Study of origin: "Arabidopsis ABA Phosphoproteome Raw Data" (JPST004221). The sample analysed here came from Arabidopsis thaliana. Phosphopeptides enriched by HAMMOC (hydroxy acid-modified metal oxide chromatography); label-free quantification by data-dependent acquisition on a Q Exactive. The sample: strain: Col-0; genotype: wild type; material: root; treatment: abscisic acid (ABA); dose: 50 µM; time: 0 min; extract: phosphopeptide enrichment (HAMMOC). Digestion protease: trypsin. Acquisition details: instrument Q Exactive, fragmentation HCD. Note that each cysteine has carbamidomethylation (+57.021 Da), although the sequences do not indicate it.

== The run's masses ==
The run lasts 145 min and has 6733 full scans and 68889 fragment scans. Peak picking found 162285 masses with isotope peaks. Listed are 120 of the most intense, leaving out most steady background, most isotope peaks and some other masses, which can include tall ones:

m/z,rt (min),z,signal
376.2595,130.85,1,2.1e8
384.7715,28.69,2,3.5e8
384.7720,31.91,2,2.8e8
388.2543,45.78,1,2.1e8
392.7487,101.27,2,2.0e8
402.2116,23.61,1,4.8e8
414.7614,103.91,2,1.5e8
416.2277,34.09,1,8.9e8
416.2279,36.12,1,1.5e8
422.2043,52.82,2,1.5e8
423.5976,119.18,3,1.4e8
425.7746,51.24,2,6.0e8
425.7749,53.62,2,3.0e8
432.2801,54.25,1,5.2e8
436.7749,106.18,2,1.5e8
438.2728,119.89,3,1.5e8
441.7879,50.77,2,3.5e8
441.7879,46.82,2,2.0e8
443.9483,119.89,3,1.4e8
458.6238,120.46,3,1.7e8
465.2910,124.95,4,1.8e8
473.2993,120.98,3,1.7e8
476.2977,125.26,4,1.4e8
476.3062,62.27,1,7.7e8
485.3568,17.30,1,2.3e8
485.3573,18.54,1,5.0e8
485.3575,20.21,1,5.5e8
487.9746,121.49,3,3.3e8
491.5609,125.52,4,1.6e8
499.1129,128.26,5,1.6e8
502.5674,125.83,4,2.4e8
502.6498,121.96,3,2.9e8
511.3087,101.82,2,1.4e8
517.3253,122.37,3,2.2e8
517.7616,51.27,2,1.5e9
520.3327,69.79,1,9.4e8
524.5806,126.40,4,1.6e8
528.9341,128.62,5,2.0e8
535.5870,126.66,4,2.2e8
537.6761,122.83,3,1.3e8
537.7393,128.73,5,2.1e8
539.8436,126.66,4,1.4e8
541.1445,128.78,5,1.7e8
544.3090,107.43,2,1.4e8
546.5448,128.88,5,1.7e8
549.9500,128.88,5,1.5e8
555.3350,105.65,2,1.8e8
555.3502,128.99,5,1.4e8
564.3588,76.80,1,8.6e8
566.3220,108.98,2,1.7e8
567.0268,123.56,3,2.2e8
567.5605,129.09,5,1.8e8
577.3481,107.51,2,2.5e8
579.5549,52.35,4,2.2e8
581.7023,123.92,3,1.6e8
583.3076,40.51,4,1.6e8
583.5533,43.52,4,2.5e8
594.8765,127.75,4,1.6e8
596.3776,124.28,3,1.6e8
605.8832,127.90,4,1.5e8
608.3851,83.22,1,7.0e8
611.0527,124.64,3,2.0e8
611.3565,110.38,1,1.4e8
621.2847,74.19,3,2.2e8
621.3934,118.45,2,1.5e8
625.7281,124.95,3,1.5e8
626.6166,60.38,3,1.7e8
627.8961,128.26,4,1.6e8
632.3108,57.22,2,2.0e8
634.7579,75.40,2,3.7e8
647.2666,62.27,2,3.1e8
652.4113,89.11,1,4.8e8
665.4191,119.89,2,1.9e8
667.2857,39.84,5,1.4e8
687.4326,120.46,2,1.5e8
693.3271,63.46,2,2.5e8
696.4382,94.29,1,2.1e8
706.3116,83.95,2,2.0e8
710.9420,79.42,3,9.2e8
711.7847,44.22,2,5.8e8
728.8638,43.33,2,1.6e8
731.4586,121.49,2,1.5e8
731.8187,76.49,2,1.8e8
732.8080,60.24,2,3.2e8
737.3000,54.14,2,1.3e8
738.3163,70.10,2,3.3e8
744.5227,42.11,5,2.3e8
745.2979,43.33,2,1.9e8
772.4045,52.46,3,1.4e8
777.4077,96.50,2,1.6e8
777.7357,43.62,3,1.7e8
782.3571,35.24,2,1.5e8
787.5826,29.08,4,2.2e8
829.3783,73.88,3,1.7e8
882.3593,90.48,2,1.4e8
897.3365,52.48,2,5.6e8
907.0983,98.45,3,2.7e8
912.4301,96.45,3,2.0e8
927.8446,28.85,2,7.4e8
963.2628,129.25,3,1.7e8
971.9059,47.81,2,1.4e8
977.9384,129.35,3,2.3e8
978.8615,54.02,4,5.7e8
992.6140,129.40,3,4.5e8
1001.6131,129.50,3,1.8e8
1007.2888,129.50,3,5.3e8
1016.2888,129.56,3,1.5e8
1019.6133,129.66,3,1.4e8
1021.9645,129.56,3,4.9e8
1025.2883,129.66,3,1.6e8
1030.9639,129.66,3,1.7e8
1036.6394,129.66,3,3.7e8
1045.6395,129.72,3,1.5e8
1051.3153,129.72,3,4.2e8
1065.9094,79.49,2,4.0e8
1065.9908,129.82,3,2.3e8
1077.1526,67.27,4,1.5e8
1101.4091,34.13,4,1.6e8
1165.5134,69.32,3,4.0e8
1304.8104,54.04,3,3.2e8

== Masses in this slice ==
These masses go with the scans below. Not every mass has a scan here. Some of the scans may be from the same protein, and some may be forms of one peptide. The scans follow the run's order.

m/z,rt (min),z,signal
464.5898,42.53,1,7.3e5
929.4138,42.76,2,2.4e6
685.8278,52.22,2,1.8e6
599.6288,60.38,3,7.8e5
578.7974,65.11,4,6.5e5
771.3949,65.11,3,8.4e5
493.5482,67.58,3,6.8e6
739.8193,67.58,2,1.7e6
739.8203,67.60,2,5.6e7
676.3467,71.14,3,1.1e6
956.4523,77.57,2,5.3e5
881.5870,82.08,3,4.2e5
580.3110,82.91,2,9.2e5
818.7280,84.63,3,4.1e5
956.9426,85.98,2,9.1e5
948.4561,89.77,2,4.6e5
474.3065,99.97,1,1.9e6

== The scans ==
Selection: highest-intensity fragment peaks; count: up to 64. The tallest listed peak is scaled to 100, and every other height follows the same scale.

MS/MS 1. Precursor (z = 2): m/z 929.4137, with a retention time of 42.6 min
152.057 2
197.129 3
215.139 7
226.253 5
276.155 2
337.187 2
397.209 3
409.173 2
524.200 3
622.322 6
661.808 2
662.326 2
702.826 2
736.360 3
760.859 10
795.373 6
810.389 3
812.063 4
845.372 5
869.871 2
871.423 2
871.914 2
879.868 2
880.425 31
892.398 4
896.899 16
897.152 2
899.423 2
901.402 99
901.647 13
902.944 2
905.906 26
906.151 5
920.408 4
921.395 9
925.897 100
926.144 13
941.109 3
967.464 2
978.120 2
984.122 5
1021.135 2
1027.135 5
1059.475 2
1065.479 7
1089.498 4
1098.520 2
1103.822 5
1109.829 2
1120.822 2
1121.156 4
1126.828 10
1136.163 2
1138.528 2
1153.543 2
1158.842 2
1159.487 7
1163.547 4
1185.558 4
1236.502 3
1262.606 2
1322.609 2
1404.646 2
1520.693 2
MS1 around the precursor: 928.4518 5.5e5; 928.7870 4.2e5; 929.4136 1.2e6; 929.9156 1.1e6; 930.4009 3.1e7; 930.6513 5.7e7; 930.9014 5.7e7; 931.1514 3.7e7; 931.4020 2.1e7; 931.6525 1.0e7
Likeliest peptide: LGS(ph)PTHSQAYNPQSYK
How sure: secure, 99%
Source protein: TNF receptor-associated factor homolog 1a (TRAF1A, Q8RY18)
What each peak is: 397.209 is y3; 622.322 is y5; 736.360 is y6; 899.423 is y7; 1098.520 is y9; 1185.558 is y10; 1322.609 is y11; 661.808 is y11(2+); 760.859 is y13(2+); 1236.502 is b11; 795.373 is y14-H3PO4(2+); 337.187 is b4-H3PO4; 662.326 is b7-H3PO4; 1138.528 is b11-H3PO4; 880.425 is prec-H3PO4(2+); 920.408 is prec-H2O(2+)

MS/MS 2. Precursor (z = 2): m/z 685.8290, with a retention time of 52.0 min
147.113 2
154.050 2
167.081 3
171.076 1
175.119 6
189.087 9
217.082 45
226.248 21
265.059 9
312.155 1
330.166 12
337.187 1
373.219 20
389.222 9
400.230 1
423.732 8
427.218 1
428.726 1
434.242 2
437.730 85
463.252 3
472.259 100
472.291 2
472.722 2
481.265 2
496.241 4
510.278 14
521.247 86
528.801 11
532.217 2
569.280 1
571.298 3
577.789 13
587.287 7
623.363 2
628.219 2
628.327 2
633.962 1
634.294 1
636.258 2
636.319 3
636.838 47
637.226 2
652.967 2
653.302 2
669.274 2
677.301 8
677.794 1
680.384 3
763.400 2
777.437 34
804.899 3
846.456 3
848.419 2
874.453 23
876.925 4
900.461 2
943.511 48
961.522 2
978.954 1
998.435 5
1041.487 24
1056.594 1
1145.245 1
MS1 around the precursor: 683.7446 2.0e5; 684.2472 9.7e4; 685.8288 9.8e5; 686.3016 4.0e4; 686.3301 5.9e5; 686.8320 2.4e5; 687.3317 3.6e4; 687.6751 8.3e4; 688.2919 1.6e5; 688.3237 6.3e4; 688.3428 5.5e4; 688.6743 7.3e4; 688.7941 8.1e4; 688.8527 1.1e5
Likeliest peptide: SEIPS(ph)PGLHPTR
How sure: secure, 99%
Source protein: hypothetical protein (At2g26920, A0A7G2ECQ2)
What each peak is: 175.119 is y1; 373.219 is y3; 510.278 is y4; 623.363 is y5; 680.384 is y6; 777.437 is y7; 389.222 is y7(2+); 472.722 is y8(2+); 1041.487 is y9; 521.247 is y9(2+); 577.789 is y10(2+); 217.082 is b2; 330.166 is b3; 427.218 is b4; 998.435 is b9; 846.456 is y8-H3PO4; 423.732 is y8-H3PO4(2+); 943.511 is y9-H3PO4; 472.259 is y9-H3PO4(2+); 1056.594 is y10-H3PO4; 528.801 is y10-H3PO4(2+); 569.280 is y10-NH3(2+); 312.155 is b3-H2O; 496.241 is b5-H3PO4; 763.400 is b8-H3PO4; 900.461 is b9-H3PO4; 189.087 is a2; 636.838 is prec-H3PO4(2+); 265.059 is int. PS(ph); 532.217 is int. PS(ph)PGL; 669.274 is int. PS(ph)PGLH

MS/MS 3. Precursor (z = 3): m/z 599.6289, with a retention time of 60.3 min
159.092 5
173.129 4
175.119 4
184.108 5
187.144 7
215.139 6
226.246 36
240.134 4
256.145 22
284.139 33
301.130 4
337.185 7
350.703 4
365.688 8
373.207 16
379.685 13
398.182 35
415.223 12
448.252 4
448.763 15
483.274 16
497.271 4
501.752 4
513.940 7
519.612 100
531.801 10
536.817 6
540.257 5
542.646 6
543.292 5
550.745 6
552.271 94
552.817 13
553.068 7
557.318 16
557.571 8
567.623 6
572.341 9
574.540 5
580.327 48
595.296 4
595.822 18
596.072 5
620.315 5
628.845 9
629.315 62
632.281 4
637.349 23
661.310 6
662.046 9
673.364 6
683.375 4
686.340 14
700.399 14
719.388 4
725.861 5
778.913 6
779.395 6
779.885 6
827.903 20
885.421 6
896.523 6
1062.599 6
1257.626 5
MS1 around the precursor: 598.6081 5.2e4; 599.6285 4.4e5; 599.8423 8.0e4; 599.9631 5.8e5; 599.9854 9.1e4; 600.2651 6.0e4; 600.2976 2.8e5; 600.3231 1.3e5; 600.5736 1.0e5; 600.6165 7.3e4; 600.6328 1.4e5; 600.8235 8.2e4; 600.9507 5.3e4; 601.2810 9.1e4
Likeliest peptide: AAPWNPPS(ph)PVQAKPEK
How sure: secure, 99%
Source protein: TNF receptor-associated factor homolog 1a (TRAF1A, Q8RY18)
What each peak is: 373.207 is y3; 572.341 is y5; 700.399 is y6; 350.703 is y6(2+); 896.523 is y8; 448.763 is y8(2+); 1257.626 is y11; 629.315 is y11(2+); 686.340 is y12(2+); 827.903 is y14(2+); 552.271 is y14(3+); 240.134 is b3; 540.257 is b5; 683.375 is y6-NH3; 483.274 is y9-H3PO4(2+); 1062.599 is y10-H3PO4; 531.801 is y10-H3PO4(2+); 580.327 is y11-H3PO4(2+); 620.315 is y11-H2O(2+); 637.349 is y12-H3PO4(2+); 778.913 is y14-H3PO4(2+); 398.182 is int. PWN; 159.092 is Imm-W

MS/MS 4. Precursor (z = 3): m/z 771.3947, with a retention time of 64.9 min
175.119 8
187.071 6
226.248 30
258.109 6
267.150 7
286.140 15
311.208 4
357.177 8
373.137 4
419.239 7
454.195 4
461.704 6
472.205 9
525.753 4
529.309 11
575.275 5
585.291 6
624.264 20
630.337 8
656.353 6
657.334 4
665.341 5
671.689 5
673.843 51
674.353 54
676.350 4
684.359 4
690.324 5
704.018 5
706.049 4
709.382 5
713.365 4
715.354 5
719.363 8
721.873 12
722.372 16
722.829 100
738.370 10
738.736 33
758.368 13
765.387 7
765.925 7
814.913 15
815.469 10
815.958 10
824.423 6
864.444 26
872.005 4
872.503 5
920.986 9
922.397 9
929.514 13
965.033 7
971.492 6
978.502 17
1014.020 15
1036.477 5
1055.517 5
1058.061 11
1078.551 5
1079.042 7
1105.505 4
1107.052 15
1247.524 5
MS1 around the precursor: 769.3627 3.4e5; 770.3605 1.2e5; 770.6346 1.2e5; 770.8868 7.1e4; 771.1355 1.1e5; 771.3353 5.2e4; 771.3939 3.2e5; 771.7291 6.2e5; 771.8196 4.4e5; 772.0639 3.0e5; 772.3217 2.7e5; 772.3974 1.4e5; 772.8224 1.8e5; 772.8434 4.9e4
Likeliest peptide: VGEADIVISHIQKPES(ph)PKER
How sure: secure, 99%
Source protein: TNF receptor-associated factor homolog 1a (TRAF1A, Q8RY18)
What each peak is: 175.119 is y1; 529.309 is y4; 922.397 is y7; 461.704 is y7(2+); 525.753 is y8(2+); 758.368 is y12(2+); 814.913 is y13(2+); 864.444 is y14(2+); 920.986 is y15(2+); 978.502 is y16(2+); 1014.020 is y17(2+); 676.350 is y17(3+); 1078.551 is y18(2+); 719.363 is y18(3+); 1107.052 is y19(2+); 738.370 is y19(3+); 286.140 is b3; 357.177 is b4; 472.205 is b5; 585.291 is b6; 684.359 is b7; 824.423 is y7-H3PO4; 709.382 is y12-H3PO4(2+); 765.925 is y13-H3PO4(2+); 872.005 is y15-H3PO4(2+); 929.514 is y16-H3PO4(2+); 965.033 is y17-H3PO4(2+); 1058.061 is y19-H3PO4(2+); 454.195 is b5-H2O; 738.736 is prec-H3PO4(3+); 765.387 is prec-H2O(3+); 187.071 is int. GE; 258.109 is int. GEA; 373.137 is int. GEAD; 872.503 is y15-H3PO4(2+) 13C

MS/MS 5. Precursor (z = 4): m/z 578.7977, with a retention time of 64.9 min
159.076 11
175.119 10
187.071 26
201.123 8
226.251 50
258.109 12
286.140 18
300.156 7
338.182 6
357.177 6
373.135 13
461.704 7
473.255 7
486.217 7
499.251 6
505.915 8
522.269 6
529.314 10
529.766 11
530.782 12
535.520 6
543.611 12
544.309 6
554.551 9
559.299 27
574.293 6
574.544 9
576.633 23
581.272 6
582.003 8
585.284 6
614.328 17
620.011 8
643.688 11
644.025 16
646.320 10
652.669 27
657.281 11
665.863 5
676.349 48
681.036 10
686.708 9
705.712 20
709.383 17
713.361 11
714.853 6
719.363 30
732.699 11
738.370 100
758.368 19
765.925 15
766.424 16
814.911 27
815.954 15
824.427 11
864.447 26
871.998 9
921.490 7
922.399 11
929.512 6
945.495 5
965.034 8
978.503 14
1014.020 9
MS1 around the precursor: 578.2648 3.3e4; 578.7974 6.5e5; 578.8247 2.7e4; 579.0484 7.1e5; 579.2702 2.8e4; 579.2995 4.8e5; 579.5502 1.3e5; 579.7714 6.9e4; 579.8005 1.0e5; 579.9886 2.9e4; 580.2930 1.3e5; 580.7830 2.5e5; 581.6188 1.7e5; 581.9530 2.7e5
The same neutral mass as scan 4, at another charge and at about the same time. The peaks in common include scan 4's y12(2+), y13(2+), y14(2+), y16(2+), y17(2+), y17(3+), y18(3+) and y19(3+).
Likeliest peptide: VGEADIVISHIQKPES(ph)PKER
How sure: secure, 99%
Source protein: TNF receptor-associated factor homolog 1a (TRAF1A, Q8RY18)
What each peak is: 175.119 is y1; 529.314 is y4; 922.399 is y7; 461.704 is y7(2+); 646.320 is y10(2+); 714.853 is y11(2+); 758.368 is y12(2+); 505.915 is y12(3+); 814.911 is y13(2+); 543.611 is y13(3+); 864.447 is y14(2+); 576.633 is y14(3+); 614.328 is y15(3+); 978.503 is y16(2+); 652.669 is y16(3+); 1014.020 is y17(2+); 676.349 is y17(3+); 719.363 is y18(3+); 738.370 is y19(3+); 286.140 is b3; 357.177 is b4; 585.284 is b6; 713.361 is b19(3+); 824.427 is y7-H3PO4; 581.272 is y9-NH3(2+); 665.863 is y11-H3PO4(2+); 709.383 is y12-H3PO4(2+); 765.925 is y13-H3PO4(2+); 871.998 is y15-H3PO4(2+); 929.512 is y16-H3PO4(2+); 965.034 is y17-H3PO4(2+); 574.293 is prec-H2O(4+); 574.544 is prec-NH3(4+); 159.076 is int. GE-CO; 187.071 is int. GE; 201.123 is int. IS; 258.109 is int. GEA; 300.156 is int. ADI; 338.182 is int. ISH; 373.135 is int. GEAD; 766.424 is y13-H3PO4(2+) 13C

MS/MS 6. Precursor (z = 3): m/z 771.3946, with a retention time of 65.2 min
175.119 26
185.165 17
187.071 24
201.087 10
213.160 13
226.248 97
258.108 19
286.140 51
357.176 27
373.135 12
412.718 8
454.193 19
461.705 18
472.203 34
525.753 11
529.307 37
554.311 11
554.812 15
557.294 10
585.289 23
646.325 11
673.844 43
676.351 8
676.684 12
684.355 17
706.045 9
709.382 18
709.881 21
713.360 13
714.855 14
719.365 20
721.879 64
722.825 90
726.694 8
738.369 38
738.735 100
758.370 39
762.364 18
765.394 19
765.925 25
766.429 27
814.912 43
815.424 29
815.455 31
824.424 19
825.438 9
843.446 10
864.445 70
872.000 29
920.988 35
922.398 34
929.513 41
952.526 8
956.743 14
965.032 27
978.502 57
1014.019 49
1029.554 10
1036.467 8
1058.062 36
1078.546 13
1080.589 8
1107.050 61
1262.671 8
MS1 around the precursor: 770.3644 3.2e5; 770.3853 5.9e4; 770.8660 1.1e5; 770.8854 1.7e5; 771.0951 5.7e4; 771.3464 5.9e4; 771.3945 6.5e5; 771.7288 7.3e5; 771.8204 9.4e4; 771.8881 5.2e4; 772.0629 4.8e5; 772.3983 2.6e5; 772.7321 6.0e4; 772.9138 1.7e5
The same neutral mass as scan 5, in a different charge state and at about the same time. Recurring here: that scan's y12(2+), y13(2+), y14(2+), y16(2+), y17(2+), y17(3+), y18(3+) and y19(3+).
Likeliest peptide: VGEADIVISHIQKPES(ph)PKER
How sure: secure, 99%
Source protein: TNF receptor-associated factor homolog 1a (TRAF1A, Q8RY18)
What each peak is: 175.119 is y1; 529.307 is y4; 922.398 is y7; 461.705 is y7(2+); 525.753 is y8(2+); 646.325 is y10(2+); 714.855 is y11(2+); 758.370 is y12(2+); 814.912 is y13(2+); 864.445 is y14(2+); 920.988 is y15(2+); 978.502 is y16(2+); 1014.019 is y17(2+); 676.351 is y17(3+); 1078.546 is y18(2+); 719.365 is y18(3+); 1107.050 is y19(2+); 738.369 is y19(3+); 286.140 is b3; 357.176 is b4; 472.203 is b5; 585.289 is b6; 684.355 is b7; 1262.671 is b12; 824.424 is y7-H3PO4; 412.718 is y7-H3PO4(2+); 952.526 is y8-H3PO4; 1080.589 is y9-H3PO4; 709.382 is y12-H3PO4(2+); 765.925 is y13-H3PO4(2+); 815.455 is y14-H3PO4(2+); 872.000 is y15-H3PO4(2+); 929.513 is y16-H3PO4(2+); 965.032 is y17-H3PO4(2+); 1029.554 is y18-H3PO4(2+); 1058.062 is y19-H3PO4(2+); 454.193 is b5-H2O; 843.446 is b16-H3PO4(2+); 557.294 is a6; 738.735 is prec-H3PO4(3+); 765.394 is prec-H2O(3+); 185.165 is int. IV-CO; 187.071 is int. GE; 201.087 is int. EA; 213.160 is int. IV; 258.108 is int. GEA; 373.135 is int. GEAD; 676.684 is y17(3+) 13C; 709.881 is y12-H3PO4(2+) 13C; 766.429 is y13-H3PO4(2+) 13C

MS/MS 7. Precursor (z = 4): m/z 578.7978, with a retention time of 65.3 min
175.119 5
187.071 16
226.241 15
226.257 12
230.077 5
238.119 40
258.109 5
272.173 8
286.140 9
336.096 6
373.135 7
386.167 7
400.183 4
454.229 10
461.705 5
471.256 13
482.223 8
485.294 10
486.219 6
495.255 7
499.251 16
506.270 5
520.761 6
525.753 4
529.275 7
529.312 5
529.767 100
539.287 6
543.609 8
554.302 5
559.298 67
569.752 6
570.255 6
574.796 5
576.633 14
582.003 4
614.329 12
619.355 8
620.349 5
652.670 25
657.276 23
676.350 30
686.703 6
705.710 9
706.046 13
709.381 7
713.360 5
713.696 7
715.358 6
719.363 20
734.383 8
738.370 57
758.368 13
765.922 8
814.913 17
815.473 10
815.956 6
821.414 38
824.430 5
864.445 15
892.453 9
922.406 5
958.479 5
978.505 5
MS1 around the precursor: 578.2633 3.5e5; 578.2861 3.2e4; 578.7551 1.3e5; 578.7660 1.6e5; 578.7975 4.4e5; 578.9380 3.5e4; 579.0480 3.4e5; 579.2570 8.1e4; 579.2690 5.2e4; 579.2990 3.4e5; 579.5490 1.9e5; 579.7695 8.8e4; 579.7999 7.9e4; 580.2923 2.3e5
Same neutral mass as scan 6, at another charge and at about the same time. Recurring here: that scan's y8(2+), y12(2+), y13(2+), y14(2+), y16(2+), y17(3+), y18(3+) and y19(3+).
Likeliest peptide: VGEADIVISHIQKPES(ph)PKER
How sure: secure, 99%
Source protein: TNF receptor-associated factor homolog 1a (TRAF1A, Q8RY18)
What each peak is: 175.119 is y1; 529.312 is y4; 922.406 is y7; 461.705 is y7(2+); 525.753 is y8(2+); 758.368 is y12(2+); 814.913 is y13(2+); 543.609 is y13(3+); 864.445 is y14(2+); 576.633 is y14(3+); 614.329 is y15(3+); 978.505 is y16(2+); 652.670 is y16(3+); 676.350 is y17(3+); 719.363 is y18(3+); 738.370 is y19(3+); 286.140 is b3; 713.360 is b19(3+); 824.430 is y7-H3PO4; 709.381 is y12-H3PO4(2+); 765.922 is y13-H3PO4(2+); 554.302 is prec-H3PO4(4+); 258.109 is int. GEA; 373.135 is int. GEAD; 713.696 is b19(3+) 13C

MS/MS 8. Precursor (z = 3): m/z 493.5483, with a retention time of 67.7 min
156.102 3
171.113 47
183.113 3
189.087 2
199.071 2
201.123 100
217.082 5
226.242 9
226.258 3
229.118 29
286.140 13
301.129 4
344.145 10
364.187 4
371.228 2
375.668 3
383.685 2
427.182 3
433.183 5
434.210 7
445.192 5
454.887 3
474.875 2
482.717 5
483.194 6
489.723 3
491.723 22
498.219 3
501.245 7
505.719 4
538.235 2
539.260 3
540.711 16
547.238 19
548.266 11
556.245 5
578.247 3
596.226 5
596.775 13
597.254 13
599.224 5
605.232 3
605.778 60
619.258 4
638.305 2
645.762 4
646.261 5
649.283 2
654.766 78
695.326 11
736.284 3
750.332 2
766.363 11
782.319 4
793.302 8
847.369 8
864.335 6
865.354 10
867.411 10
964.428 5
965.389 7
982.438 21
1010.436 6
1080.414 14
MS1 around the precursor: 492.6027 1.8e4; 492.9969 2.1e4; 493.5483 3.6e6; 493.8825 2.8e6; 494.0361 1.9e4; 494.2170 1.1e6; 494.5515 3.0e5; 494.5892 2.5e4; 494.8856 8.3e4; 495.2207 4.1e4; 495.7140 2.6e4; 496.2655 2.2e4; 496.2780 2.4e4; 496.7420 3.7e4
Likeliest peptide: GLDIDTAGHHYT(ph)V
How sure: secure, 99%
Source protein: ATPase 1, plasma membrane-type (AHA1, P20649)
What each peak is: 599.224 is y4; 736.284 is y5; 793.302 is y6; 864.335 is y7; 965.389 is y8; 483.194 is y8(2+); 1080.414 is y9; 540.711 is y9(2+); 597.254 is y10(2+); 654.766 is y11(2+); 171.113 is b2; 286.140 is b3; 201.123 is y2-H3PO4; 364.187 is y3-H3PO4; 501.245 is y4-H3PO4; 638.305 is y5-H3PO4; 695.326 is y6-H3PO4; 766.363 is y7-H3PO4; 383.685 is y7-H3PO4(2+); 867.411 is y8-H3PO4; 434.210 is y8-H3PO4(2+); 982.438 is y9-H3PO4; 491.723 is y9-H3PO4(2+); 548.266 is y10-H3PO4(2+); 605.778 is y11-H3PO4(2+); 645.762 is y11-H2O(2+); 189.087 is int. DT-CO; 199.071 is int. DT-H2O; 217.082 is int. DT; 229.118 is int. LD; 301.129 is int. HY; 344.145 is int. DID; 445.192 is int. DIDT; 646.261 is y11-H2O(2+) 13C

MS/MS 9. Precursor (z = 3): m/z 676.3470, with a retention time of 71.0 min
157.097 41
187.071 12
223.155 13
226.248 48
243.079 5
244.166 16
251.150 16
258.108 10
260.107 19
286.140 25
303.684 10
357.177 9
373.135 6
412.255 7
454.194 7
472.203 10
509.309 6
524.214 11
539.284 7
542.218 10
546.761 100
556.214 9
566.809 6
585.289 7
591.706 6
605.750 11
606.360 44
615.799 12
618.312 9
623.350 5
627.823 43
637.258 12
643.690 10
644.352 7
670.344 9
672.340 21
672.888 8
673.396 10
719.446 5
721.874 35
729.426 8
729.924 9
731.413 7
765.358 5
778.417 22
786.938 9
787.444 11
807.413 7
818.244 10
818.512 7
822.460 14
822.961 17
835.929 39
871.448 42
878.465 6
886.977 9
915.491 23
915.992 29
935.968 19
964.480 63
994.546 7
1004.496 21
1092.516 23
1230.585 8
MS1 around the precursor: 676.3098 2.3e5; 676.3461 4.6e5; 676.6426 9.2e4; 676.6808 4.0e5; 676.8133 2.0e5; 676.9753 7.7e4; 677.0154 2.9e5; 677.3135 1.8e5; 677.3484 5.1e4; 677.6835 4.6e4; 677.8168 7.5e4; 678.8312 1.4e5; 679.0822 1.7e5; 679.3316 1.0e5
Compared with scan 5, the neutral mass is about 285.14 Da lighter. Shared peaks include that scan's b3, b4 and b6. Moved by the same mass, divided by the ion's charge: scan 5's y4 to 244.166 (y2 here), y7 to 637.258 (y5 here), y12(2+) to 615.799 (y10(2+) here), y13(2+) to 672.340 (y11(2+) here), y14(2+) to 721.874 (y12(2+) here).
Likeliest peptide: VGEADIVISHIQKPES(ph)PK
How sure: secure, 99%
Source protein: TNF receptor-associated factor homolog 1a (TRAF1A, Q8RY18)
What each peak is: 244.166 is y2; 637.258 is y5; 765.358 is y6; 1230.585 is y10; 615.799 is y10(2+); 672.340 is y11(2+); 721.874 is y12(2+); 778.417 is y13(2+); 835.929 is y14(2+); 871.448 is y15(2+); 935.968 is y16(2+); 964.480 is y17(2+); 157.097 is b2; 286.140 is b3; 357.177 is b4; 472.203 is b5; 585.289 is b6; 539.284 is y5-H3PO4; 566.809 is y10-H3PO4(2+); 623.350 is y11-H3PO4(2+); 672.888 is y12-H3PO4(2+); 729.426 is y13-H3PO4(2+); 786.938 is y14-H3PO4(2+); 822.460 is y15-H3PO4(2+); 886.977 is y16-H3PO4(2+); 915.491 is y17-H3PO4(2+); 454.194 is b5-H2O; 643.690 is prec-H3PO4(3+); 670.344 is prec-H2O(3+); 187.071 is int. GE; 223.155 is int. HI-CO; 251.150 is int. HI; 258.108 is int. GEA; 373.135 is int. GEAD; 673.396 is y12-H3PO4(2+) 13C; 729.924 is y13-H3PO4(2+) 13C; 787.444 is y14-H3PO4(2+) 13C; 822.961 is y15-H3PO4(2+) 13C; 915.992 is y17-H3PO4(2+) 13C

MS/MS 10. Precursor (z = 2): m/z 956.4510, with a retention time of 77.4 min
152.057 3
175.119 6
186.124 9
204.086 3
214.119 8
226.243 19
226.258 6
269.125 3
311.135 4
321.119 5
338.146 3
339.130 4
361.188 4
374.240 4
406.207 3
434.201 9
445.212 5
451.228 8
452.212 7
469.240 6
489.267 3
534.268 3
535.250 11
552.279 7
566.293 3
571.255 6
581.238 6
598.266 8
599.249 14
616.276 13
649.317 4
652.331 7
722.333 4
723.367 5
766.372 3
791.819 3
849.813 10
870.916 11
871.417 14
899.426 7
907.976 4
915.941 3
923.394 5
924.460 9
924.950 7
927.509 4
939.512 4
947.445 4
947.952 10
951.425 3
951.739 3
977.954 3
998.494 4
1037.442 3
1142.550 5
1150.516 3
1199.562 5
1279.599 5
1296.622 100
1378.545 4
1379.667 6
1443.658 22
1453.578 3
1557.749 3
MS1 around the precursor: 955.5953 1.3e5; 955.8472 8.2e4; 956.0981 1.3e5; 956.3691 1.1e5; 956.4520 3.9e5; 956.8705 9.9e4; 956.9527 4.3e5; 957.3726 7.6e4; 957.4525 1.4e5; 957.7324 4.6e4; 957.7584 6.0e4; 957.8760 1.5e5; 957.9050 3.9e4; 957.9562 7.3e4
Likeliest peptide: NGPSLM(ox)PGGSFQAYDNIK
How sure: secure, 99%
Source protein: 6-phosphogluconate dehydrogenase, decarboxylating 1, chloroplastic (PGD1, Q9SH69)
What each peak is: 374.240 is y3; 489.267 is y4; 652.331 is y5; 723.367 is y6; 998.494 is y8; 1142.550 is y10; 1199.562 is y11; 1296.622 is y12; 1443.658 is y13; 722.333 is y13(2+); 870.916 is y16(2+); 899.426 is y17(2+); 269.125 is b3; 469.240 is b5; 616.276 is b6; 1279.599 is y12-NH3; 1379.667 is y13-CH4SO; 338.146 is b4-H2O; 339.130 is b4-NH3; 451.228 is b5-H2O; 452.212 is b5-NH3; 552.279 is b6-CH4SO; 598.266 is b6-H2O; 599.249 is b6-NH3; 947.445 is prec-H2O(2+); 434.201 is int. SFQA; 445.212 is int. PSLM(ox); 871.417 is y16(2+) 13C

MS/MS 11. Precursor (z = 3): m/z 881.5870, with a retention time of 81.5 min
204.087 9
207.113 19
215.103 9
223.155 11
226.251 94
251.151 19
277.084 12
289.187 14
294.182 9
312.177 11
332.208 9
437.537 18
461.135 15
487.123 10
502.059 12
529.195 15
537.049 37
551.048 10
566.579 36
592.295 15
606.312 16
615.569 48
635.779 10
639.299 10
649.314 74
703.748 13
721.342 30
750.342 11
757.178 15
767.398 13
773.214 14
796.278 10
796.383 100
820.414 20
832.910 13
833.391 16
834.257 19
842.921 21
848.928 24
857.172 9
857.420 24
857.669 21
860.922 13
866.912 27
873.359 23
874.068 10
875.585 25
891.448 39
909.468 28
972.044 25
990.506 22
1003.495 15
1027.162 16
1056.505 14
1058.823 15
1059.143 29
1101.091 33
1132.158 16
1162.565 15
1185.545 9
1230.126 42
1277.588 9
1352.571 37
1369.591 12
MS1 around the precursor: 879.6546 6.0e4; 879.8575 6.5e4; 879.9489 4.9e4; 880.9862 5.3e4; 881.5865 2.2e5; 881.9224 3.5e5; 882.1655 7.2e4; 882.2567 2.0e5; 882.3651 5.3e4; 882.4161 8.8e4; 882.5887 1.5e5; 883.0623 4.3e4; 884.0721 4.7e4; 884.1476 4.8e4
Likeliest peptide: no reliable match

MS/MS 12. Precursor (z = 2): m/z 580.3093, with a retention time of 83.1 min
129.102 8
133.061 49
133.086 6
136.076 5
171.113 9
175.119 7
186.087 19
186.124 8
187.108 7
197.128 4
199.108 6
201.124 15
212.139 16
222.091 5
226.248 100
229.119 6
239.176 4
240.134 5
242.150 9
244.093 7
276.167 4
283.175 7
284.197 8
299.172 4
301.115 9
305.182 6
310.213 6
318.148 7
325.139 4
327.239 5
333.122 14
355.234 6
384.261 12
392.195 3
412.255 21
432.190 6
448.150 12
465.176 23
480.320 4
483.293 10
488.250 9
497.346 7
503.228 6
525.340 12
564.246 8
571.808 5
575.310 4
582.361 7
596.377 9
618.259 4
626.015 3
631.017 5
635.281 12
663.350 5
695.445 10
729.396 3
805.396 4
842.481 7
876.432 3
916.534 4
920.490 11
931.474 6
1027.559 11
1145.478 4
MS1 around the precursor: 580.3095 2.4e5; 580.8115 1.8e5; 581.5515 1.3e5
Likeliest peptide: IGLAGLAVM(ox)GQN
How sure: secure, 99%
Source protein: 6-phosphogluconate dehydrogenase, decarboxylating 1, chloroplastic (PGD1, Q9SH69) (or a close relative)
What each peak is: 133.061 is y1; 465.176 is y4; 564.246 is y5; 635.281 is y6; 805.396 is y8; 876.432 is y9; 171.113 is b2; 284.197 is b3; 355.234 is b4; 412.255 is b5; 525.340 is b6; 596.377 is b7; 695.445 is b8; 842.481 is b9; 1027.559 is b11; 244.093 is y2-NH3; 301.115 is y3-NH3; 448.150 is y4-NH3; 618.259 is y6-NH3; 327.239 is a4; 384.261 is a5; 497.346 is a6; 242.150 is int. GLA; 299.172 is int. GLAG; 318.148 is int. AVM(ox); 333.122 is int. M(ox)GQ; 432.190 is int. VM(ox)GQ

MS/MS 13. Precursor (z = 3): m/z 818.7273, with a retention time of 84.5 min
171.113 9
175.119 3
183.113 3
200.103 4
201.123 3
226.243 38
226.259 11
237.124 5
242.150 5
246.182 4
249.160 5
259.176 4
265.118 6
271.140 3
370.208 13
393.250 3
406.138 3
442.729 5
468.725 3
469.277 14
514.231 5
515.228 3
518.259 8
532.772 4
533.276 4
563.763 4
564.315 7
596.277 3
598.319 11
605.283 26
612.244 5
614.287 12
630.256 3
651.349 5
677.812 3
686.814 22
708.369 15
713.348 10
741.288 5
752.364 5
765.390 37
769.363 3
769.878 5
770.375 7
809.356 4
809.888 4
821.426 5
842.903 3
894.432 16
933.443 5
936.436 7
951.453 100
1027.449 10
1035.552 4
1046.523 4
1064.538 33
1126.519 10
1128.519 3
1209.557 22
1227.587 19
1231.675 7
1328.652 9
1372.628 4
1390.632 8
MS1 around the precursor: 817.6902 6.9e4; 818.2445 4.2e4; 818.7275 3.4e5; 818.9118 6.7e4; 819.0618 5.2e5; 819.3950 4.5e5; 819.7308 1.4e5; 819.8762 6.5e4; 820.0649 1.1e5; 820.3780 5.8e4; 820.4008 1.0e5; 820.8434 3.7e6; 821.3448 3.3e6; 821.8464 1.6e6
Likeliest peptide: VAAQVEDGPCVTYIGEGGSGNFVK
How sure: secure, 99%
Source protein: 6-phosphogluconate dehydrogenase, decarboxylating 1, chloroplastic (PGD1, Q9SH69) (or a close relative)
What each peak is: 246.182 is y2; 393.250 is y3; 564.315 is y5; 651.349 is y6; 708.369 is y7; 765.390 is y8; 894.432 is y9; 951.453 is y10; 1064.538 is y11; 532.772 is y11(2+); 1328.652 is y13; 842.903 is y16(2+); 171.113 is b2; 242.150 is b3; 370.208 is b4; 469.277 is b5; 598.319 is b6; 713.348 is b7; 770.375 is b8; 1027.449 is b10; 1126.519 is b11; 1390.632 is b13; 933.443 is y10-H2O; 1046.523 is y11-H2O; 752.364 is b8-H2O; 1209.557 is b12-H2O; 1372.628 is b13-H2O; 1227.587 is prec(2+); 183.113 is int. VT-H2O; 200.103 is int. AQ; 201.123 is int. VT; 237.124 is int. TY-CO; 265.118 is int. TY; 271.140 is int. AAQ; 533.276 is y11(2+) 13C

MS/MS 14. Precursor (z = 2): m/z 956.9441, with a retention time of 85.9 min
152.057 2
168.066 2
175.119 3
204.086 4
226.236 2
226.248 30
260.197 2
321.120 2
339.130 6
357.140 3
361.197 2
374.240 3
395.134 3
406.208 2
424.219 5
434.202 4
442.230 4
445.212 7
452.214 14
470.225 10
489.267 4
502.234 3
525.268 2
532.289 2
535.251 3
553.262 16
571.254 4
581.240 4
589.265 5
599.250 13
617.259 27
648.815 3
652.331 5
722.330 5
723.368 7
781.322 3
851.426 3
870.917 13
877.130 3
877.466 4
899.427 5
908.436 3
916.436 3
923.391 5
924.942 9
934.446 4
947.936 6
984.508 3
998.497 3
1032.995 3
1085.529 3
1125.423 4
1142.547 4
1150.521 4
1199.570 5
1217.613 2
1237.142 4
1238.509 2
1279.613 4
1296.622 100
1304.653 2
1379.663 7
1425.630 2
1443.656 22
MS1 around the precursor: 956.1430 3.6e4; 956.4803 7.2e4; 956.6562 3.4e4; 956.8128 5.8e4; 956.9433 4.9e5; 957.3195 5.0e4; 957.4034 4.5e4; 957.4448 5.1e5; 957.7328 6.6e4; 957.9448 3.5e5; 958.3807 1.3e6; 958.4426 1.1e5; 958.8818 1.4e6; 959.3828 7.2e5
Against scan 10, this peptide measures about 0.99 Da heavier. The peaks in common include scan 10's y8, y10, y11, y12, y13, y13(2+), y16(2+) and y17(2+). Moved by the same mass: scan 10's b5 to 470.225, b6 to 617.259.
Likeliest peptide: N(deam)GPSLM(ox)PGGSFQAYDNIK
How sure: secure, 99%
Source protein: 6-phosphogluconate dehydrogenase, decarboxylating 1, chloroplastic (PGD1, Q9SH69)
What each peak is: 260.197 is y2; 374.240 is y3; 489.267 is y4; 652.331 is y5; 723.368 is y6; 851.426 is y7; 998.497 is y8; 1085.529 is y9; 1142.547 is y10; 1199.570 is y11; 1296.622 is y12; 648.815 is y12(2+); 1443.656 is y13; 722.330 is y13(2+); 870.917 is y16(2+); 899.427 is y17(2+); 357.140 is b4; 470.225 is b5; 617.259 is b6; 1379.663 is y13-CH4SO; 339.130 is b4-H2O; 452.214 is b5-H2O; 553.262 is b6-CH4SO; 599.250 is b6-H2O; 442.230 is a5; 589.265 is a6; 924.942 is prec-CH4SO(2+); 947.936 is prec-H2O(2+); 434.202 is int. SFQA; 445.212 is int. PSLM(ox)

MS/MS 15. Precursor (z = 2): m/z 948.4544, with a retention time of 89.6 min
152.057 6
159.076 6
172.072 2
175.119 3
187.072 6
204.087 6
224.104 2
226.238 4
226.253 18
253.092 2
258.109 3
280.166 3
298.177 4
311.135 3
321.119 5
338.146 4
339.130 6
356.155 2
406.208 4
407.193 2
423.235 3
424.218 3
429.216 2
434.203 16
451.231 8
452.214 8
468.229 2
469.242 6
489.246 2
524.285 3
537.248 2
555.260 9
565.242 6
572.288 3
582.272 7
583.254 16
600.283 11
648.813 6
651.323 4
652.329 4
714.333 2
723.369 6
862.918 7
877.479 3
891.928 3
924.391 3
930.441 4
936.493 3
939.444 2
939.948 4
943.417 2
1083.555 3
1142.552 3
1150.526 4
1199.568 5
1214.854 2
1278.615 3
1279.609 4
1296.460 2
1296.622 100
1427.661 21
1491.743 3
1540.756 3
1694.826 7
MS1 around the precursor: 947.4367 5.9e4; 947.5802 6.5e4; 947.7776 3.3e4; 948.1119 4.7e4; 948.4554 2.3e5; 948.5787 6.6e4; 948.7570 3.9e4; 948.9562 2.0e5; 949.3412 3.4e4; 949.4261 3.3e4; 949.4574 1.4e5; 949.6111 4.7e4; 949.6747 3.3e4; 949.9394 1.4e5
Compared with scan 10, the neutral mass is about 15.99 Da lighter. Recurring here: that scan's b5, y5, y6, y10, y11 and y12. Shifted by that mass, divided by the ion's charge: that scan's b6 to 600.283, y13 to 1427.661, y13(2+) to 714.333, y16(2+) to 862.918.
Likeliest peptide: NGPSLMPGGSFQAYDNIK
How sure: probable, 90%
Source protein: 6-phosphogluconate dehydrogenase, decarboxylating 1, chloroplastic (PGD1, Q9SH69)
What each peak is: 652.329 is y5; 723.369 is y6; 1142.552 is y10; 1199.568 is y11; 1296.622 is y12; 648.813 is y12(2+); 1427.661 is y13; 714.333 is y13(2+); 1540.756 is y14; 862.918 is y16(2+); 172.072 is b2; 356.155 is b4; 469.242 is b5; 600.283 is b6; 1278.615 is y12-H2O; 1279.609 is y12-NH3; 338.146 is b4-H2O; 339.130 is b4-NH3; 451.231 is b5-H2O; 452.214 is b5-NH3; 582.272 is b6-H2O; 583.254 is b6-NH3; 572.288 is a6; 939.444 is prec-H2O(2+); 939.948 is prec-NH3(2+); 280.166 is int. PSL-H2O; 298.177 is int. PSL; 429.216 is int. PSLM; 434.203 is int. SFQA

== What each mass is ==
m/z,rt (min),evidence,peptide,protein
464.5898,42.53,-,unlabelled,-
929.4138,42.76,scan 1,LGS(ph)PTHSQAYNPQSYK,TRAF1A
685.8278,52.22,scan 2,SEIPS(ph)PGLHPTR,hypothetical protein (A0A7G2ECQ2)
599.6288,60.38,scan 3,AAPWNPPS(ph)PVQAKPEK,TRAF1A
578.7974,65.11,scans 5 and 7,VGEADIVISHIQKPES(ph)PKER,TRAF1A
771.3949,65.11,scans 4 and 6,VGEADIVISHIQKPES(ph)PKER,TRAF1A
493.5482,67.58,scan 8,GLDIDTAGHHYT(ph)V,AHA1
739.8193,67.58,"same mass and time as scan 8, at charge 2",GLDIDTAGHHYT(ph)V,AHA1
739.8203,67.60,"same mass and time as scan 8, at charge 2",GLDIDTAGHHYT(ph)V,AHA1
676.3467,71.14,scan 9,VGEADIVISHIQKPES(ph)PK,TRAF1A
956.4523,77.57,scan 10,NGPSLM(ox)PGGSFQAYDNIK,PGD1
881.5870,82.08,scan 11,unlabelled,-
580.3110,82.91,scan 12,IGLAGLAVM(ox)GQN,PGD1 (or a close relative)
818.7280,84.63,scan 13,VAAQVEDGPCVTYIGEGGSGNFVK,PGD1 (or a close relative)
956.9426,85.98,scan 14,N(deam)GPSLM(ox)PGGSFQAYDNIK,PGD1
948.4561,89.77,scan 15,NGPSLMPGGSFQAYDNIK,PGD1
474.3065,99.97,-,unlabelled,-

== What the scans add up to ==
- Scans 1, 3, 4, 5, 6, 7 and 9: 4 peptides of TNF receptor-associated factor homolog 1a (TRAF1A, Q8RY18). These scans cover residues 646-665, 690-705 and 801-816 of its 1055 residues.
- Scans 10, 12, 13, 14 and 15: 3 peptides of 6-phosphogluconate dehydrogenase, decarboxylating 1, chloroplastic (PGD1, Q9SH69). These scans cover residues 9-20, 142-159 and 165-188 of its 487 residues. 2 of the peptides could also come from a close relative.